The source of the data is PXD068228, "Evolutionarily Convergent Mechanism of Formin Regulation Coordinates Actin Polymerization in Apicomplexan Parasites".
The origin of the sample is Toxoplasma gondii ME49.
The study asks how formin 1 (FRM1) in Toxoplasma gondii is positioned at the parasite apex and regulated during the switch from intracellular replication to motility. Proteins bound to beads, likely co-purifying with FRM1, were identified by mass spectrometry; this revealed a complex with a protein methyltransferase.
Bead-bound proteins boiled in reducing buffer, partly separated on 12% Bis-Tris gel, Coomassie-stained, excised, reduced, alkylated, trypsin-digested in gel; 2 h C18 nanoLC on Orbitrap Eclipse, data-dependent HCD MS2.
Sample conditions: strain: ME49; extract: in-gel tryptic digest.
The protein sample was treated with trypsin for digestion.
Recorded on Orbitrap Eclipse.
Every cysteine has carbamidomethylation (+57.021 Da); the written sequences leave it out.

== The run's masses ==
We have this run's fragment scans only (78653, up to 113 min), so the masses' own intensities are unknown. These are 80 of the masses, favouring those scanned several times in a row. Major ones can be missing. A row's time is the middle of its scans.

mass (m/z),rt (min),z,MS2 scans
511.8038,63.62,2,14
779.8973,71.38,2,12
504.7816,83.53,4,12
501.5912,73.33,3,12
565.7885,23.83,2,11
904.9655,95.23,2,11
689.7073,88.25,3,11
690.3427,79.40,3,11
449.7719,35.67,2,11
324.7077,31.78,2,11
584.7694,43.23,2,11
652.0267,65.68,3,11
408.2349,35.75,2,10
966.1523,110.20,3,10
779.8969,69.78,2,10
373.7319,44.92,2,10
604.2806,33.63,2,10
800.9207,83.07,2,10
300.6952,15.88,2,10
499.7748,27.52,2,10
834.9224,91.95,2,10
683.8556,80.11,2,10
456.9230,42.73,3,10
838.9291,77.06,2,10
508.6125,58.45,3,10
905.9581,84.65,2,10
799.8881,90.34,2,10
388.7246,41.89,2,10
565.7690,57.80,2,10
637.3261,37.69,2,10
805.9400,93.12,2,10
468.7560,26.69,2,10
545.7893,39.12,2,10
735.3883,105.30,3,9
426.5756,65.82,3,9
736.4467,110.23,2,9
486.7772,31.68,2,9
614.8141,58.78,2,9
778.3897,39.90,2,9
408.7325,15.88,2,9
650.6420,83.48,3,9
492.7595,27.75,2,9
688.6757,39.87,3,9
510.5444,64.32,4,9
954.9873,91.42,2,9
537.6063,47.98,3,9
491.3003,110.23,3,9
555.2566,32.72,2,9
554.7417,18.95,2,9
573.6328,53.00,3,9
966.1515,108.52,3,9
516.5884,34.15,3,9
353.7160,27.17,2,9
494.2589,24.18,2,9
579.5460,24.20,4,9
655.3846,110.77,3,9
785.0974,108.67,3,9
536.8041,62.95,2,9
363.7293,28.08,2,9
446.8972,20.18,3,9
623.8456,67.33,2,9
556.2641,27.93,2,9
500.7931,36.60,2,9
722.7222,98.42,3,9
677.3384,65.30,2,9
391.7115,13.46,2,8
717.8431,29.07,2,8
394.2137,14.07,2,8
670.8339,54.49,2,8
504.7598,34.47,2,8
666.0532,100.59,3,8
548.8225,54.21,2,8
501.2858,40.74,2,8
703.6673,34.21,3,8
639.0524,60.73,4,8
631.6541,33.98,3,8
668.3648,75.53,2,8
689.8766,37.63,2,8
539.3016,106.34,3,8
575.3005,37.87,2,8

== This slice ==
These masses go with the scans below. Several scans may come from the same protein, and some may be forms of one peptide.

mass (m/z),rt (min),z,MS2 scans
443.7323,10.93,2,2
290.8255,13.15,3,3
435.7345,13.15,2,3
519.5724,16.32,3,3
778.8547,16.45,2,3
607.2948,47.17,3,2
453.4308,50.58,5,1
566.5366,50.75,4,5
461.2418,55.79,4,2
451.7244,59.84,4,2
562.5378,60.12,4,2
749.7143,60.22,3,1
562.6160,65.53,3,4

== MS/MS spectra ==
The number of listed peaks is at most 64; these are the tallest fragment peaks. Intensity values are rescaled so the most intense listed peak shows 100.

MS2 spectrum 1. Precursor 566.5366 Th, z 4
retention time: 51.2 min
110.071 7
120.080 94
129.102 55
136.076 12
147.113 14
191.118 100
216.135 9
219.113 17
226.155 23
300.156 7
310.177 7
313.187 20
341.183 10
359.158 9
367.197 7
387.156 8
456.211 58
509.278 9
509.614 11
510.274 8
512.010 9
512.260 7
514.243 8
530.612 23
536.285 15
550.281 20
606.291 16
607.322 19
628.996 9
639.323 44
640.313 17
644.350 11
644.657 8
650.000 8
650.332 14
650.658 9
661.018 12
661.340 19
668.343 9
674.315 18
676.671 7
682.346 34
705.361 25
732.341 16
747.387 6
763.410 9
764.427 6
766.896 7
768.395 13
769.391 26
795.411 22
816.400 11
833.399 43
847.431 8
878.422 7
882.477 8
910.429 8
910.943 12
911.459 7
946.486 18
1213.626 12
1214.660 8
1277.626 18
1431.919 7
Plausible peptides: {"AFPKDDPSKPPHLTAFM[Oxidation]GYK": "99%"}
Protein: Ribosomal protein RPL3 (RPL3, A0A125YQV2)
Assigned peaks: 147.113 y1, 310.177 y2, 367.197 y3, 732.341 y6, 833.399 y7, 946.486 y8, 1277.626 y11, 639.323 y11^2+, 795.411 y14^2+, 530.612 y14^3+, 910.429 y16^2+, 650.000 y17^3+, 682.346 y18^3+, 512.010 y18^4+, 219.113 b2, 674.315 b6, 129.102 y1-H2O, 668.343 y6-CH4SO, 769.391 y7-CH4SO, 882.477 y8-CH4SO, 607.322 y11-CH4SO^2+, 763.410 y14-CH4SO^2+, 650.332 b12-H2O^2+, 191.118 a2, 216.135 SK internal, 226.155 PK internal, 313.187 PSK internal, 341.183 PKD internal, 359.158 KDD internal, 456.211 PKDD internal, 644.350 PSKPPH internal, 110.071 Imm-H, 120.080 Imm-F, 136.076 Imm-Y, 512.260 y18^4+ iso1

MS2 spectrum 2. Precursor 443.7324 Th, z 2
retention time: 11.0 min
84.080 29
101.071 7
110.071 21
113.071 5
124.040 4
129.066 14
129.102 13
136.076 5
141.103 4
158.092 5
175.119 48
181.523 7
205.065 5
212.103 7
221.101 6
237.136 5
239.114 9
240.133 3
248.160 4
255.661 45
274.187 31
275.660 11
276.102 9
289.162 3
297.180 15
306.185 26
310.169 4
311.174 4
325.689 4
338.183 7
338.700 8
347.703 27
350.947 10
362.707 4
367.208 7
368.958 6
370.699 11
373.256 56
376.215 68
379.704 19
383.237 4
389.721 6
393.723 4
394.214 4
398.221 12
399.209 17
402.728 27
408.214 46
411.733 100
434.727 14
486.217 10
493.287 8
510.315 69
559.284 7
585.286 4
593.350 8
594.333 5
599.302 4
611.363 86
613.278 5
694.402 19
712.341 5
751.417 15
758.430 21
Plausible peptides: {"AGM[Oxidation]THVVR": "99%"}
Protein: Ribosomal protein RPL3 (RPL3, A0A125YQV2)
Assigned peaks: 175.119 y1, 274.187 y2, 373.256 y3, 510.315 y4, 255.661 y4^2+, 611.363 y5, 306.185 y5^2+, 379.704 y6^2+, 408.214 y7^2+, 129.066 b2, 276.102 b3, 613.278 b6, 712.341 b7, 158.092 y1-NH3, 493.287 y4-NH3, 593.350 y5-H2O, 594.333 y5-NH3, 297.180 y5-H2O^2+, 694.402 y6-CH4SO, 347.703 y6-CH4SO^2+, 370.699 y6-H2O^2+, 751.417 y7-CH4SO, 376.215 y7-CH4SO^2+, 399.209 y7-H2O^2+, 212.103 b3-CH4SO, 101.071 a2, 585.286 a6, 411.733 precursor-CH4SO^2+, 434.727 precursor-H2O^2+, 205.065 GM[Oxidation] internal, 221.101 TH-H2O internal, 237.136 HV internal, 239.114 TH internal, 338.183 THV internal, 110.071 Imm-H

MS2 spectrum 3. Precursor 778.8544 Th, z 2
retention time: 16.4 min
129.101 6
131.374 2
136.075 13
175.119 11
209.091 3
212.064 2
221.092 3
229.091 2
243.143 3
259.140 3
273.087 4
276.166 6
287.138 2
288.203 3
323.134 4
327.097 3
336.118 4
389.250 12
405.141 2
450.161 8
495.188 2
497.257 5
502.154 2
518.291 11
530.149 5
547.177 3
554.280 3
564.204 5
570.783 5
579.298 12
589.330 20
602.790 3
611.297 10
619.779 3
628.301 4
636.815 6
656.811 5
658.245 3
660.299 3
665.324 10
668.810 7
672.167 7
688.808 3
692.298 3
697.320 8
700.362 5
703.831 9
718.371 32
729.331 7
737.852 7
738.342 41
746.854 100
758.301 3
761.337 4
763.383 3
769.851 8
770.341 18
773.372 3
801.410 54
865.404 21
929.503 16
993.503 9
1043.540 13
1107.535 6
Plausible peptides: {"YGDNNKM[Oxidation]EAELTR": "99%"}
Protein: Ribosomal protein RPL3 (RPL3, A0A125YQV2)
Assigned peaks: 175.119 y1, 276.166 y2, 389.250 y3, 518.291 y4, 589.330 y5, 718.371 y6, 865.404 y7, 993.503 y8, 497.257 y8^2+, 1107.535 y9, 554.280 y9^2+, 611.297 y10^2+, 668.810 y11^2+, 697.320 y12^2+, 221.092 b2, 336.118 b3, 450.161 b4, 564.204 b5, 692.298 b6, 259.140 y2-NH3, 700.362 y6-H2O, 801.410 y7-CH4SO, 929.503 y8-CH4SO, 1043.540 y9-CH4SO, 579.298 y10-CH4SO^2+, 636.815 y11-CH4SO^2+, 660.299 y11-NH3^2+, 665.324 y12-CH4SO^2+, 688.808 y12-NH3^2+, 547.177 b5-NH3, 746.854 precursor-CH4SO^2+, 769.851 precursor-H2O^2+, 770.341 precursor-NH3^2+, 229.091 NN internal, 243.143 NK internal, 136.075 Imm-Y

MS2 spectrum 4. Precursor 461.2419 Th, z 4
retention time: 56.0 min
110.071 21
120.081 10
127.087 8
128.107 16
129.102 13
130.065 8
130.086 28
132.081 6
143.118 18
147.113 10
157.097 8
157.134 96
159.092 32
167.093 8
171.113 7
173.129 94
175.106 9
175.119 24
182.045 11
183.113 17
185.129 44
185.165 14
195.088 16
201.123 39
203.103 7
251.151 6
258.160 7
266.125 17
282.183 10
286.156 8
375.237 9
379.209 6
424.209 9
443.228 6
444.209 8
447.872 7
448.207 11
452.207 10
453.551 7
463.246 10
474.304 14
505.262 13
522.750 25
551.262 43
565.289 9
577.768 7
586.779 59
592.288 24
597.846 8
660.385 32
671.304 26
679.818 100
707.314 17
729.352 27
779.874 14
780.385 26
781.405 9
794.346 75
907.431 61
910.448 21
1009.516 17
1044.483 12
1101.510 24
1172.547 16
Plausible peptides: {"ALVTVWAGHLSDECKR": "90%"}
Protein: Ribosomal protein RPL3 (RPL3, A0A125YQV2)
Assigned peaks: 175.119 y1, 463.246 y3, 592.288 y4, 707.314 y5, 794.346 y6, 907.431 y7, 1044.483 y8, 522.750 y8^2+, 1101.510 y9, 551.262 y9^2+, 1172.547 y10, 586.779 y10^2+, 679.818 y11^2+, 453.551 y11^3+, 729.352 y12^2+, 779.874 y13^2+, 185.129 b2, 577.768 y10-H2O^2+, 671.304 y11-NH3^2+, 157.134 a2, 167.093 GH-CO internal, 173.129 VT-CO internal, 183.113 VT-H2O internal, 195.088 GH internal, 201.123 VT internal, 251.151 HL internal, 258.160 VW-CO internal, 266.125 AGH internal, 286.156 VW internal, 379.209 AGHL internal, 452.207 WAGH internal, 110.071 Imm-H, 159.092 Imm-W

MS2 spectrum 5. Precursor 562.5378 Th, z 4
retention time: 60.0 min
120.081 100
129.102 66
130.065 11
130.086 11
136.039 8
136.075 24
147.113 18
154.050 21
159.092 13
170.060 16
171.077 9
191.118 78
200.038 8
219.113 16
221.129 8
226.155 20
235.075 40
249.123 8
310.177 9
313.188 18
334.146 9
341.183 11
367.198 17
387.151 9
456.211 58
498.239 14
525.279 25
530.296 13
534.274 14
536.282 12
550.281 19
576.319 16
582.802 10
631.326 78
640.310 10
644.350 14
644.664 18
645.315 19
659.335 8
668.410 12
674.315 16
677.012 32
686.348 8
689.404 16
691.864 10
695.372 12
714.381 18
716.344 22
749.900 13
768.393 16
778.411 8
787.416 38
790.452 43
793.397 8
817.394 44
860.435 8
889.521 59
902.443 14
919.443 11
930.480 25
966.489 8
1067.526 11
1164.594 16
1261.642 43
Compared with scan 1, this peptide measures about 16.00 Da lighter. The peaks in common include scan 1's b2, b6, y1, y2 and y3. Moved by the same mass, divided by the ion's charge: that scan's y6 to 716.344, y7 to 817.394, y8 to 930.480, y11 to 1261.642, y11^2+ to 631.326.
Plausible peptides: {"AFPKDDPSKPPHLTAFMGYK": "99%"}
Protein: Ribosomal protein RPL3 (RPL3, A0A125YQV2)
Assigned peaks: 147.113 y1, 310.177 y2, 367.198 y3, 498.239 y4, 645.315 y5, 716.344 y6, 817.394 y7, 930.480 y8, 1067.526 y9, 534.274 y9^2+, 1164.594 y10, 582.802 y10^2+, 1261.642 y11, 631.326 y11^2+, 695.372 y12^2+, 787.416 y14^2+, 525.279 y14^3+, 902.443 y16^2+, 966.489 y17^2+, 644.664 y17^3+, 677.012 y18^3+, 219.113 b2, 674.315 b6, 659.335 b12^2+, 129.102 y1-H2O, 130.086 y1-NH3, 778.411 y14-H2O^2+, 793.397 b15-NH3^2+, 191.118 a2, 226.155 PK internal, 313.188 PSK internal, 341.183 PKD internal, 456.211 PKDD internal, 644.350 PSKPPH internal, 120.081 Imm-F, 136.075 Imm-Y

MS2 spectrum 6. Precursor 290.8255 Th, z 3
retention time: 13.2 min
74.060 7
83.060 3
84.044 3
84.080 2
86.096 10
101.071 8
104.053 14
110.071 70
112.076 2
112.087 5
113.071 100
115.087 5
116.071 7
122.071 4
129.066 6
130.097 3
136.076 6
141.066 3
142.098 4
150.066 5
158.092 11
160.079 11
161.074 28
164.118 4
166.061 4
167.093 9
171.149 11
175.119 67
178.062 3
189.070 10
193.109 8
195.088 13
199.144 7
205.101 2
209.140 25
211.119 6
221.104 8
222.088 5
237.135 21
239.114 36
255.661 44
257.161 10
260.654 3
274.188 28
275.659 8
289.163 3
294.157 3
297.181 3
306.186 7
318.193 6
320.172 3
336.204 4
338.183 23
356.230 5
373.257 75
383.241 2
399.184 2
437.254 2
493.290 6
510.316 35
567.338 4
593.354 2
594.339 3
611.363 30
Relative to scan 2, the neutral mass is about 16.00 Da lighter. Shared peaks include scan 2's b2, y1, y2, y3, y4, y4^2+, y5 and y5^2+.
Plausible peptides: {"AGMTHVVR": "99%"}
Protein: Ribosomal protein RPL3 (RPL3, A0A125YQV2)
Assigned peaks: 175.119 y1, 274.188 y2, 373.257 y3, 510.316 y4, 255.661 y4^2+, 611.363 y5, 306.186 y5^2+, 129.066 b2, 158.092 y1-NH3, 257.161 y2-NH3, 356.230 y3-NH3, 493.290 y4-NH3, 593.354 y5-H2O, 594.339 y5-NH3, 297.181 y5-H2O^2+, 101.071 a2, 161.074 GM-CO internal, 171.149 VV-CO internal, 189.070 GM internal, 199.144 VV internal, 209.140 HV-CO internal, 211.119 TH-CO internal, 221.104 TH-H2O internal, 237.135 HV internal, 239.114 TH internal, 320.172 THV-H2O internal, 336.204 HVV internal, 338.183 THV internal, 437.254 THVV internal, 74.060 Imm-T, 104.053 Imm-M, 110.071 Imm-H, 112.087 Imm-R-NH3

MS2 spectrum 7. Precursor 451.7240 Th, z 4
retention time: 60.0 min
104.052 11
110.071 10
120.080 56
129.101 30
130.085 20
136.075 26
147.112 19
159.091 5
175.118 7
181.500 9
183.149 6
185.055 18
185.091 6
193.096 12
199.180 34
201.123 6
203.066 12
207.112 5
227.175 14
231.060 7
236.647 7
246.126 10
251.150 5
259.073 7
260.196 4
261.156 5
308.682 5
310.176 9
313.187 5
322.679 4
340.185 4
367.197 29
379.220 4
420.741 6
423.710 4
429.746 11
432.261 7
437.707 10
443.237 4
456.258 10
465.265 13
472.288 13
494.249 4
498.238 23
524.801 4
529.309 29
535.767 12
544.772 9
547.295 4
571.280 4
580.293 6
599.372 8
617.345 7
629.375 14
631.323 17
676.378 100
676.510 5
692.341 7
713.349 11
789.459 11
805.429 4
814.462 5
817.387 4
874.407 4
Relative to scan 5, this peptide measures about 443.26 Da lighter. The peaks in common include that scan's y1, y2, y3, y4, y7 and y11^2+. Shifted by that mass, divided by the ion's charge: that scan's b6 to 231.060 (b2 here), b12^2+ to 437.707 (b8^2+ here).
Plausible peptides: {"DDPSKPPHLTAFMGYK": "99%"}
Protein: Ribosomal protein RPL3 (RPL3, A0A125YQV2)
Assigned peaks: 147.112 y1, 310.176 y2, 367.197 y3, 498.238 y4, 817.387 y7, 631.323 y11^2+, 231.060 b2, 874.407 b8, 437.707 b8^2+, 494.249 b9^2+, 544.772 b10^2+, 580.293 b11^2+, 129.101 y1-H2O, 130.085 y1-NH3, 535.767 b10-H2O^2+, 571.280 b11-H2O^2+, 203.066 a2, 313.187 PSK internal, 617.345 PPHLTA internal, 104.052 Imm-M, 110.071 Imm-H, 120.080 Imm-F, 136.075 Imm-Y

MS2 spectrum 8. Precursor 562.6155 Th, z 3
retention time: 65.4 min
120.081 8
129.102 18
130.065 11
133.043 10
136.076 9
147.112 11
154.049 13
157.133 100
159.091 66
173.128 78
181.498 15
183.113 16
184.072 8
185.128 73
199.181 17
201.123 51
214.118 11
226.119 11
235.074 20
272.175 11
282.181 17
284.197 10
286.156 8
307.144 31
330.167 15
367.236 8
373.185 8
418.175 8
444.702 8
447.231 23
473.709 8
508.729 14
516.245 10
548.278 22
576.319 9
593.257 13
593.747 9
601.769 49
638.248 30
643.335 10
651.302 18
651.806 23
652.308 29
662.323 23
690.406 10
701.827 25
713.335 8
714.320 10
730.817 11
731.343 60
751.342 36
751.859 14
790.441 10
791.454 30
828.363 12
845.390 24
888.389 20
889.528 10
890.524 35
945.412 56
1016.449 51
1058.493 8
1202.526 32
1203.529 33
Compared with scan 4, the neutral mass is about 156.11 Da lighter. Shared peaks include scan 4's b2. Moved by the same mass, divided by the ion's charge: scan 4's y6 to 638.248 (y5 here), y8 to 888.389 (y7 here), y8^2+ to 444.702 (y7^2+ here), y9 to 945.412 (y8 here), y10 to 1016.449 (y9 here).
Plausible peptides: {"ALVTVWAGHLSDECK": "99%"}
Protein: Ribosomal protein RPL3 (RPL3, A0A125YQV2)
Assigned peaks: 147.112 y1, 307.144 y2, 638.248 y5, 888.389 y7, 444.702 y7^2+, 945.412 y8, 1016.449 y9, 508.729 y9^2+, 1202.526 y10, 601.769 y10^2+, 651.302 y11^2+, 701.827 y12^2+, 185.128 b2, 284.197 b3, 129.102 y1-H2O, 418.175 y3-H2O, 593.257 y10-NH3^2+, 367.236 b4-H2O, 157.133 a2, 173.128 VT-CO internal, 183.113 VT-H2O internal, 201.123 VT internal, 286.156 VW internal, 133.043 Imm-C(cam), 159.091 Imm-W, 651.806 y11^2+ iso1, 652.308 y11^2+ iso2, 1203.529 y10 iso1

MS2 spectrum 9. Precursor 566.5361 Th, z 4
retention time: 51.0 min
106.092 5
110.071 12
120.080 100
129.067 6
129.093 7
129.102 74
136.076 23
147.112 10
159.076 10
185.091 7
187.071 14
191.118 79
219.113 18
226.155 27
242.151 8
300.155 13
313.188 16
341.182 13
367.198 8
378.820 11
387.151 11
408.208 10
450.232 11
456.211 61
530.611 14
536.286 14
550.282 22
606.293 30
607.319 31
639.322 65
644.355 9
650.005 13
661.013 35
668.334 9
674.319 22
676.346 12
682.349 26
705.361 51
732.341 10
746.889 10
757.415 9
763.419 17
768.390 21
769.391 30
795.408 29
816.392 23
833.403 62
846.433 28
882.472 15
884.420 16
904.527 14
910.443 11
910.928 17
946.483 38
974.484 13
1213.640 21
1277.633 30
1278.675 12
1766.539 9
Same precursor as scan 1 and at about the same time. Recurring here: scan 1's y8, y11, y11^2+, y14^2+, y14^3+, y16^2+, y17^3+ and y18^3+.
Plausible peptides: {"AFPKDDPSKPPHLTAFM[Oxidation]GYK": "99%"}
Protein: Ribosomal protein RPL3 (RPL3, A0A125YQV2)
Assigned peaks: 147.112 y1, 367.198 y3, 732.341 y6, 946.483 y8, 1277.633 y11, 639.322 y11^2+, 746.889 y13^2+, 795.408 y14^2+, 530.611 y14^3+, 910.443 y16^2+, 974.484 y17^2+, 650.005 y17^3+, 682.349 y18^3+, 219.113 b2, 674.319 b6, 129.102 y1-H2O, 450.232 y4-CH4SO, 769.391 y7-CH4SO, 882.472 y8-CH4SO, 1213.640 y11-CH4SO, 607.319 y11-CH4SO^2+, 191.118 a2, 313.188 PSK internal, 341.182 PKD internal, 456.211 PKDD internal, 644.355 PSKPPH internal, 110.071 Imm-H, 120.080 Imm-F, 136.076 Imm-Y

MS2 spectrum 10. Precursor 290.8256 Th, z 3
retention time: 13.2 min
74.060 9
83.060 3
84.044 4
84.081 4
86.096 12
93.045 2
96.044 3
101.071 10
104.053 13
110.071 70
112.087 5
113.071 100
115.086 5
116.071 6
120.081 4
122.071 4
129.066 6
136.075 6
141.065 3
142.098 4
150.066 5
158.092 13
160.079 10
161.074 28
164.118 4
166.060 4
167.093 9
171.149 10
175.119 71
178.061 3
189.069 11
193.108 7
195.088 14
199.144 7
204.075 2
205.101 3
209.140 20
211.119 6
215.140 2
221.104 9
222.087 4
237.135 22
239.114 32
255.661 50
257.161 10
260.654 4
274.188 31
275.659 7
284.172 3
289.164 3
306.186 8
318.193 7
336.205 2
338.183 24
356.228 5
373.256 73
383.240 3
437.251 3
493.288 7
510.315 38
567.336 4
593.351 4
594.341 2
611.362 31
Same precursor as scan 6 and at about the same time. Shared peaks include scan 6's b2, y1, y2, y3, y4, y4^2+, y5 and y5^2+.
Plausible peptides: {"AGMTHVVR": "99%"}
Protein: Ribosomal protein RPL3 (RPL3, A0A125YQV2)
Assigned peaks: 175.119 y1, 274.188 y2, 373.256 y3, 510.315 y4, 255.661 y4^2+, 611.362 y5, 306.186 y5^2+, 129.066 b2, 158.092 y1-NH3, 257.161 y2-NH3, 356.228 y3-NH3, 493.288 y4-NH3, 593.351 y5-H2O, 594.341 y5-NH3, 101.071 a2, 161.074 GM-CO internal, 171.149 VV-CO internal, 189.069 GM internal, 199.144 VV internal, 209.140 HV-CO internal, 211.119 TH-CO internal, 221.104 TH-H2O internal, 237.135 HV internal, 239.114 TH internal, 336.205 HVV internal, 338.183 THV internal, 437.251 THVV internal, 74.060 Imm-T, 104.053 Imm-M, 110.071 Imm-H, 112.087 Imm-R-NH3

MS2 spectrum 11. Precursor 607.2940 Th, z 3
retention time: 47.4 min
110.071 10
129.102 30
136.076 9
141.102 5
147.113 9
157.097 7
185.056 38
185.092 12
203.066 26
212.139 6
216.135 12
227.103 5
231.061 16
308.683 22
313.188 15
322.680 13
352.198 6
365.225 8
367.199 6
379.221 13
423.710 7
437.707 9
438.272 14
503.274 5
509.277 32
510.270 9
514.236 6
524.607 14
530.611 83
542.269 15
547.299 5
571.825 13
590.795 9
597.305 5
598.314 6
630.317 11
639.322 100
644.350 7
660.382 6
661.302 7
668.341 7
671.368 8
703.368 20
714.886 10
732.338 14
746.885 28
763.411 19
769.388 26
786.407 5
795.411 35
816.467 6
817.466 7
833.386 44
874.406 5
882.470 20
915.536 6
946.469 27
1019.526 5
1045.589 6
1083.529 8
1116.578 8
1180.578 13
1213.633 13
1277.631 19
Compared with scan 7, this peptide measures about 15.99 Da heavier. The peaks in common include that scan's b2, b8, b8^2+, y1 and y3. Moved by the same mass, divided by the ion's charge: that scan's y4 to 514.236, y7 to 833.386, y11^2+ to 639.322.
Plausible peptides: {"DDPSKPPHLTAFM[Oxidation]GYK": "99%"}
Protein: Ribosomal protein RPL3 (RPL3, A0A125YQV2)
Assigned peaks: 147.113 y1, 367.199 y3, 514.236 y4, 661.302 y5, 732.338 y6, 833.386 y7, 946.469 y8, 1083.529 y9, 542.269 y9^2+, 1180.578 y10, 590.795 y10^2+, 1277.631 y11, 639.322 y11^2+, 703.368 y12^2+, 746.885 y13^2+, 795.411 y14^2+, 530.611 y14^3+, 231.061 b2, 874.406 b8, 437.707 b8^2+, 129.102 y1-H2O, 597.305 y5-CH4SO, 668.341 y6-CH4SO, 769.388 y7-CH4SO, 882.470 y8-CH4SO, 1019.526 y9-CH4SO, 510.270 y9-CH4SO^2+, 1116.578 y10-CH4SO, 1213.633 y11-CH4SO, 630.317 y11-H2O^2+, 671.368 y12-CH4SO^2+, 714.886 y13-CH4SO^2+, 763.411 y14-CH4SO^2+, 786.407 y14-H2O^2+, 203.066 a2, 157.097 PS-CO internal, 185.092 PS internal, 216.135 SK internal, 313.188 PSK internal, 352.198 HLT internal, 644.350 PSKPPH internal, 110.071 Imm-H, 136.076 Imm-Y

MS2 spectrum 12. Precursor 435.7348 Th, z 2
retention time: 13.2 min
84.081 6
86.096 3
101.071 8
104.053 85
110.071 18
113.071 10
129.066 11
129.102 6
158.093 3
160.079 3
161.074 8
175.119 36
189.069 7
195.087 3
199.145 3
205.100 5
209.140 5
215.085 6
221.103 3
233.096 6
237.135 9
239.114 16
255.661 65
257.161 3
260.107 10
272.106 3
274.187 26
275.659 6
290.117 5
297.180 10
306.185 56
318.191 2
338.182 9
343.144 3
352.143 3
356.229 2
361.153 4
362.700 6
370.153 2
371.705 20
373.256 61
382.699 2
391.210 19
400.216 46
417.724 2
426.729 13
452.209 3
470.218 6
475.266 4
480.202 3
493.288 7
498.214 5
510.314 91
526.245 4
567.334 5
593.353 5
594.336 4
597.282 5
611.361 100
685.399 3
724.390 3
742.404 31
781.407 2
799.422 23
The same neutral mass as scan 10, in a different charge state and at about the same time. Recurring here: scan 10's b2, y1, y2, y3, y4, y4^2+, y5 and y5^2+.
Plausible peptides: {"AGMTHVVR": "99%"}
Protein: Ribosomal protein RPL3 (RPL3, A0A125YQV2)
Assigned peaks: 175.119 y1, 274.187 y2, 373.256 y3, 510.314 y4, 255.661 y4^2+, 611.361 y5, 306.185 y5^2+, 742.404 y6, 371.705 y6^2+, 799.422 y7, 400.216 y7^2+, 129.066 b2, 260.107 b3, 361.153 b4, 498.214 b5, 597.282 b6, 158.093 y1-NH3, 257.161 y2-NH3, 356.229 y3-NH3, 493.288 y4-NH3, 593.353 y5-H2O, 594.336 y5-NH3, 297.180 y5-H2O^2+, 724.390 y6-H2O, 362.700 y6-H2O^2+, 781.407 y7-H2O, 391.210 y7-H2O^2+, 343.144 b4-H2O, 480.202 b5-H2O, 101.071 a2, 470.218 a5, 426.729 precursor-H2O^2+, 161.074 GM-CO internal, 189.069 GM internal, 199.145 VV internal, 205.100 MT-CO internal, 209.140 HV-CO internal, 215.085 MT-H2O internal, 221.103 TH-H2O internal, 233.096 MT internal, 237.135 HV internal, 239.114 TH internal, 272.106 GMT-H2O internal, 290.117 GMT internal, 338.182 THV internal, 352.143 MTH-H2O internal, 370.153 MTH internal, 104.053 Imm-M, 110.071 Imm-H

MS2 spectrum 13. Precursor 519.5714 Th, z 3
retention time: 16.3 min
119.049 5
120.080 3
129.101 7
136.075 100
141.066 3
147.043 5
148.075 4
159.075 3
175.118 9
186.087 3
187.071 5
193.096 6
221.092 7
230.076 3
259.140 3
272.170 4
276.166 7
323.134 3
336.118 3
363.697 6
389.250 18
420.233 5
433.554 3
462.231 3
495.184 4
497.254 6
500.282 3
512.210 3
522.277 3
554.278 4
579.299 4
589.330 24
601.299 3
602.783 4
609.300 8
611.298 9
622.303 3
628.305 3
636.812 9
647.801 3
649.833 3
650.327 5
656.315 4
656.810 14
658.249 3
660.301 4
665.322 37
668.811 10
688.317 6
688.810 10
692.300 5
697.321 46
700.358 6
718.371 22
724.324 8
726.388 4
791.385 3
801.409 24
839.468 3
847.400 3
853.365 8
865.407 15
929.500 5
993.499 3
Same neutral mass as scan 3, in a different charge state and at about the same time. The peaks in common include scan 3's y6, y7, y8, y8^2+, y9^2+, y10^2+, y11^2+ and y12^2+.
Plausible peptides: {"YGDNNKM[Oxidation]EAELTR": "99%"}
Protein: Ribosomal protein RPL3 (RPL3, A0A125YQV2)
Assigned peaks: 175.118 y1, 276.166 y2, 389.250 y3, 589.330 y5, 718.371 y6, 865.407 y7, 993.499 y8, 497.254 y8^2+, 554.278 y9^2+, 611.298 y10^2+, 668.811 y11^2+, 697.321 y12^2+, 221.092 b2, 336.118 b3, 692.300 b6, 259.140 y2-NH3, 500.282 y4-H2O, 700.358 y6-H2O, 801.409 y7-CH4SO, 847.400 y7-H2O, 929.500 y8-CH4SO, 522.277 y9-CH4SO^2+, 579.299 y10-CH4SO^2+, 602.783 y10-NH3^2+, 636.812 y11-CH4SO^2+, 660.301 y11-NH3^2+, 665.322 y12-CH4SO^2+, 688.317 y12-H2O^2+, 688.810 y12-NH3^2+, 193.096 a2, 230.076 DN internal, 136.075 Imm-Y

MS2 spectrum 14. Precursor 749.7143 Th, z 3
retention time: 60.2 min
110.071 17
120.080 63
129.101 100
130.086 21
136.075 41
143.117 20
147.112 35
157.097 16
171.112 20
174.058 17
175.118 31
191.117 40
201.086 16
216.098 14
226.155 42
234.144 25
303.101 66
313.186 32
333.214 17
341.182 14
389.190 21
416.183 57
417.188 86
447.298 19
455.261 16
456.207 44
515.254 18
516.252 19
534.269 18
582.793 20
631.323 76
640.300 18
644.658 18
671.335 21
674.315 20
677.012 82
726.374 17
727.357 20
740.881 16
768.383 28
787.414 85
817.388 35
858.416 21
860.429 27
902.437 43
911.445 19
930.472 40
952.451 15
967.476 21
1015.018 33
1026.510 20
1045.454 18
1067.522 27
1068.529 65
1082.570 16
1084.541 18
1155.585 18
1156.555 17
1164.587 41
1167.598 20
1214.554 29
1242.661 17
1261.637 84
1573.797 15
The same neutral mass as scan 5, at another charge and at about the same time. Recurring here: scan 5's y10, y10^2+, y11, y11^2+, y14^2+, y16^2+, y17^3+ and y18^3+.
Plausible peptides: {"AFPKDDPSKPPHLTAFMGYK": "99%"}
Protein: Ribosomal protein RPL3 (RPL3, A0A125YQV2)
Assigned peaks: 147.112 y1, 817.388 y7, 930.472 y8, 1067.522 y9, 534.269 y9^2+, 1164.587 y10, 582.793 y10^2+, 1261.637 y11, 631.323 y11^2+, 1573.797 y14, 787.414 y14^2+, 902.437 y16^2+, 644.658 y17^3+, 1015.018 y18^2+, 677.012 y18^3+, 674.315 b6, 129.101 y1-H2O, 130.086 y1-NH3, 191.117 a2, 313.186 PSK internal, 341.182 PKD internal, 456.207 PKDD internal, 110.071 Imm-H, 120.080 Imm-F, 136.075 Imm-Y

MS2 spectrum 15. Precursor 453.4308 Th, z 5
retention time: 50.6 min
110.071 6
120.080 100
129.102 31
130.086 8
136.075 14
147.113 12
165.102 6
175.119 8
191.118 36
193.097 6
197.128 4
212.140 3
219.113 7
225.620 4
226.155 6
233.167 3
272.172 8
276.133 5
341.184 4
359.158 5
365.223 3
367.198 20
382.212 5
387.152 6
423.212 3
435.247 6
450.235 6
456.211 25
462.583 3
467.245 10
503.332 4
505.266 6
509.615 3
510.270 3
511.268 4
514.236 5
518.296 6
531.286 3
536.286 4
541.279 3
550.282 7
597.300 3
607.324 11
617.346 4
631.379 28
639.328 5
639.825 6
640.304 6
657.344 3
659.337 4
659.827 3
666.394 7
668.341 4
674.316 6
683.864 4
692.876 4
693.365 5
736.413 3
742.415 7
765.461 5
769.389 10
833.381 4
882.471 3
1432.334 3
The same neutral mass as scan 1, in a different charge state. Shared peaks include scan 1's b2, b6, y1, y3, y7 and y11^2+.
Plausible peptides: {"AFPKDDPSKPPHLTAFM[Oxidation]GYK": "90%"}
Protein: Ribosomal protein RPL3 (RPL3, A0A125YQV2)
Assigned peaks: 147.113 y1, 367.198 y3, 514.236 y4, 833.381 y7, 639.328 y11^2+, 219.113 b2, 674.316 b6, 659.337 b12^2+, 511.268 b14^3+, 129.102 y1-H2O, 130.086 y1-NH3, 450.235 y4-CH4SO, 597.300 y5-CH4SO, 668.341 y6-CH4SO, 769.389 y7-CH4SO, 882.471 y8-CH4SO, 607.324 y11-CH4SO^2+, 541.279 b5-H2O, 191.118 a2, 226.155 PK internal, 341.184 PKD internal, 359.158 KDD internal, 456.211 PKDD internal, 617.346 PPHLTA internal, 110.071 Imm-H, 120.080 Imm-F, 136.075 Imm-Y, 639.825 y11^2+ iso1

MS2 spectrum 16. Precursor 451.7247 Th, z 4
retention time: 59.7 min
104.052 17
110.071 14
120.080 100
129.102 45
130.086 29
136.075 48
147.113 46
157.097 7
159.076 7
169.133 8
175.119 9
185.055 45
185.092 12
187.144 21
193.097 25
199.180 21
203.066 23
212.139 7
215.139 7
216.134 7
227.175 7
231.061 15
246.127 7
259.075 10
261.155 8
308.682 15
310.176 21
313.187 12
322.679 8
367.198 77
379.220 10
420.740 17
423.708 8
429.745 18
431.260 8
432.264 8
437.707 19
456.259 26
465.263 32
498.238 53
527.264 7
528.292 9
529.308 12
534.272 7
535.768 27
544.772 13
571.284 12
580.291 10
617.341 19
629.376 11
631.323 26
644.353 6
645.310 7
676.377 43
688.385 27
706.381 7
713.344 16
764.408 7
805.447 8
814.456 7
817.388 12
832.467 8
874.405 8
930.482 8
The same precursor as scan 7 and at about the same time. Recurring here: that scan's b10^2+, b11^2+, y1, y2, y3, y4, y7 and y11^2+.
Plausible peptides: {"DDPSKPPHLTAFMGYK": "99%"}
Protein: Ribosomal protein RPL3 (RPL3, A0A125YQV2)
Assigned peaks: 147.113 y1, 310.176 y2, 367.198 y3, 498.238 y4, 645.310 y5, 817.388 y7, 930.482 y8, 534.272 y9^2+, 631.323 y11^2+, 231.061 b2, 874.405 b8, 437.707 b8^2+, 544.772 b10^2+, 580.291 b11^2+, 129.102 y1-H2O, 130.086 y1-NH3, 535.768 b10-H2O^2+, 571.284 b11-H2O^2+, 203.066 a2, 157.097 PS-CO internal, 185.092 PS internal, 187.144 LT-CO internal, 215.139 LT internal, 216.134 SK internal, 313.187 PSK internal, 617.341 PPHLTA internal, 644.353 PSKPPH internal, 104.052 Imm-M, 110.071 Imm-H, 120.080 Imm-F, 136.075 Imm-Y

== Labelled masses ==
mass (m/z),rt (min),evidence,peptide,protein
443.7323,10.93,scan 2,AGM[Oxidation]THVVR,RPL3
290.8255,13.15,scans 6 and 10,AGMTHVVR,RPL3
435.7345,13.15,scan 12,AGMTHVVR,RPL3
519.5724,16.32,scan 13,YGDNNKM[Oxidation]EAELTR,RPL3
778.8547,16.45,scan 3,YGDNNKM[Oxidation]EAELTR,RPL3
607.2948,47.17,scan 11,DDPSKPPHLTAFM[Oxidation]GYK,RPL3
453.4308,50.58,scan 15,AFPKDDPSKPPHLTAFM[Oxidation]GYK,RPL3
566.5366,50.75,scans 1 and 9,AFPKDDPSKPPHLTAFM[Oxidation]GYK,RPL3
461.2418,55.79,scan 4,ALVTVWAGHLSDECKR,RPL3
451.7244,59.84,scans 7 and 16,DDPSKPPHLTAFMGYK,RPL3
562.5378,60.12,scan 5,AFPKDDPSKPPHLTAFMGYK,RPL3
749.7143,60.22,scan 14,AFPKDDPSKPPHLTAFMGYK,RPL3
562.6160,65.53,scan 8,ALVTVWAGHLSDECK,RPL3

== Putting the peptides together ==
- Scans 1, 2, 3, 4, 5, 6, 7, 8, 9, 10, 11, 12, 13, 14, 15 and 16: 6 peptides of Ribosomal protein RPL3 (RPL3, A0A125YQV2). These scans cover residues 31-58, 101-116 and 137-149 of its 389 residues.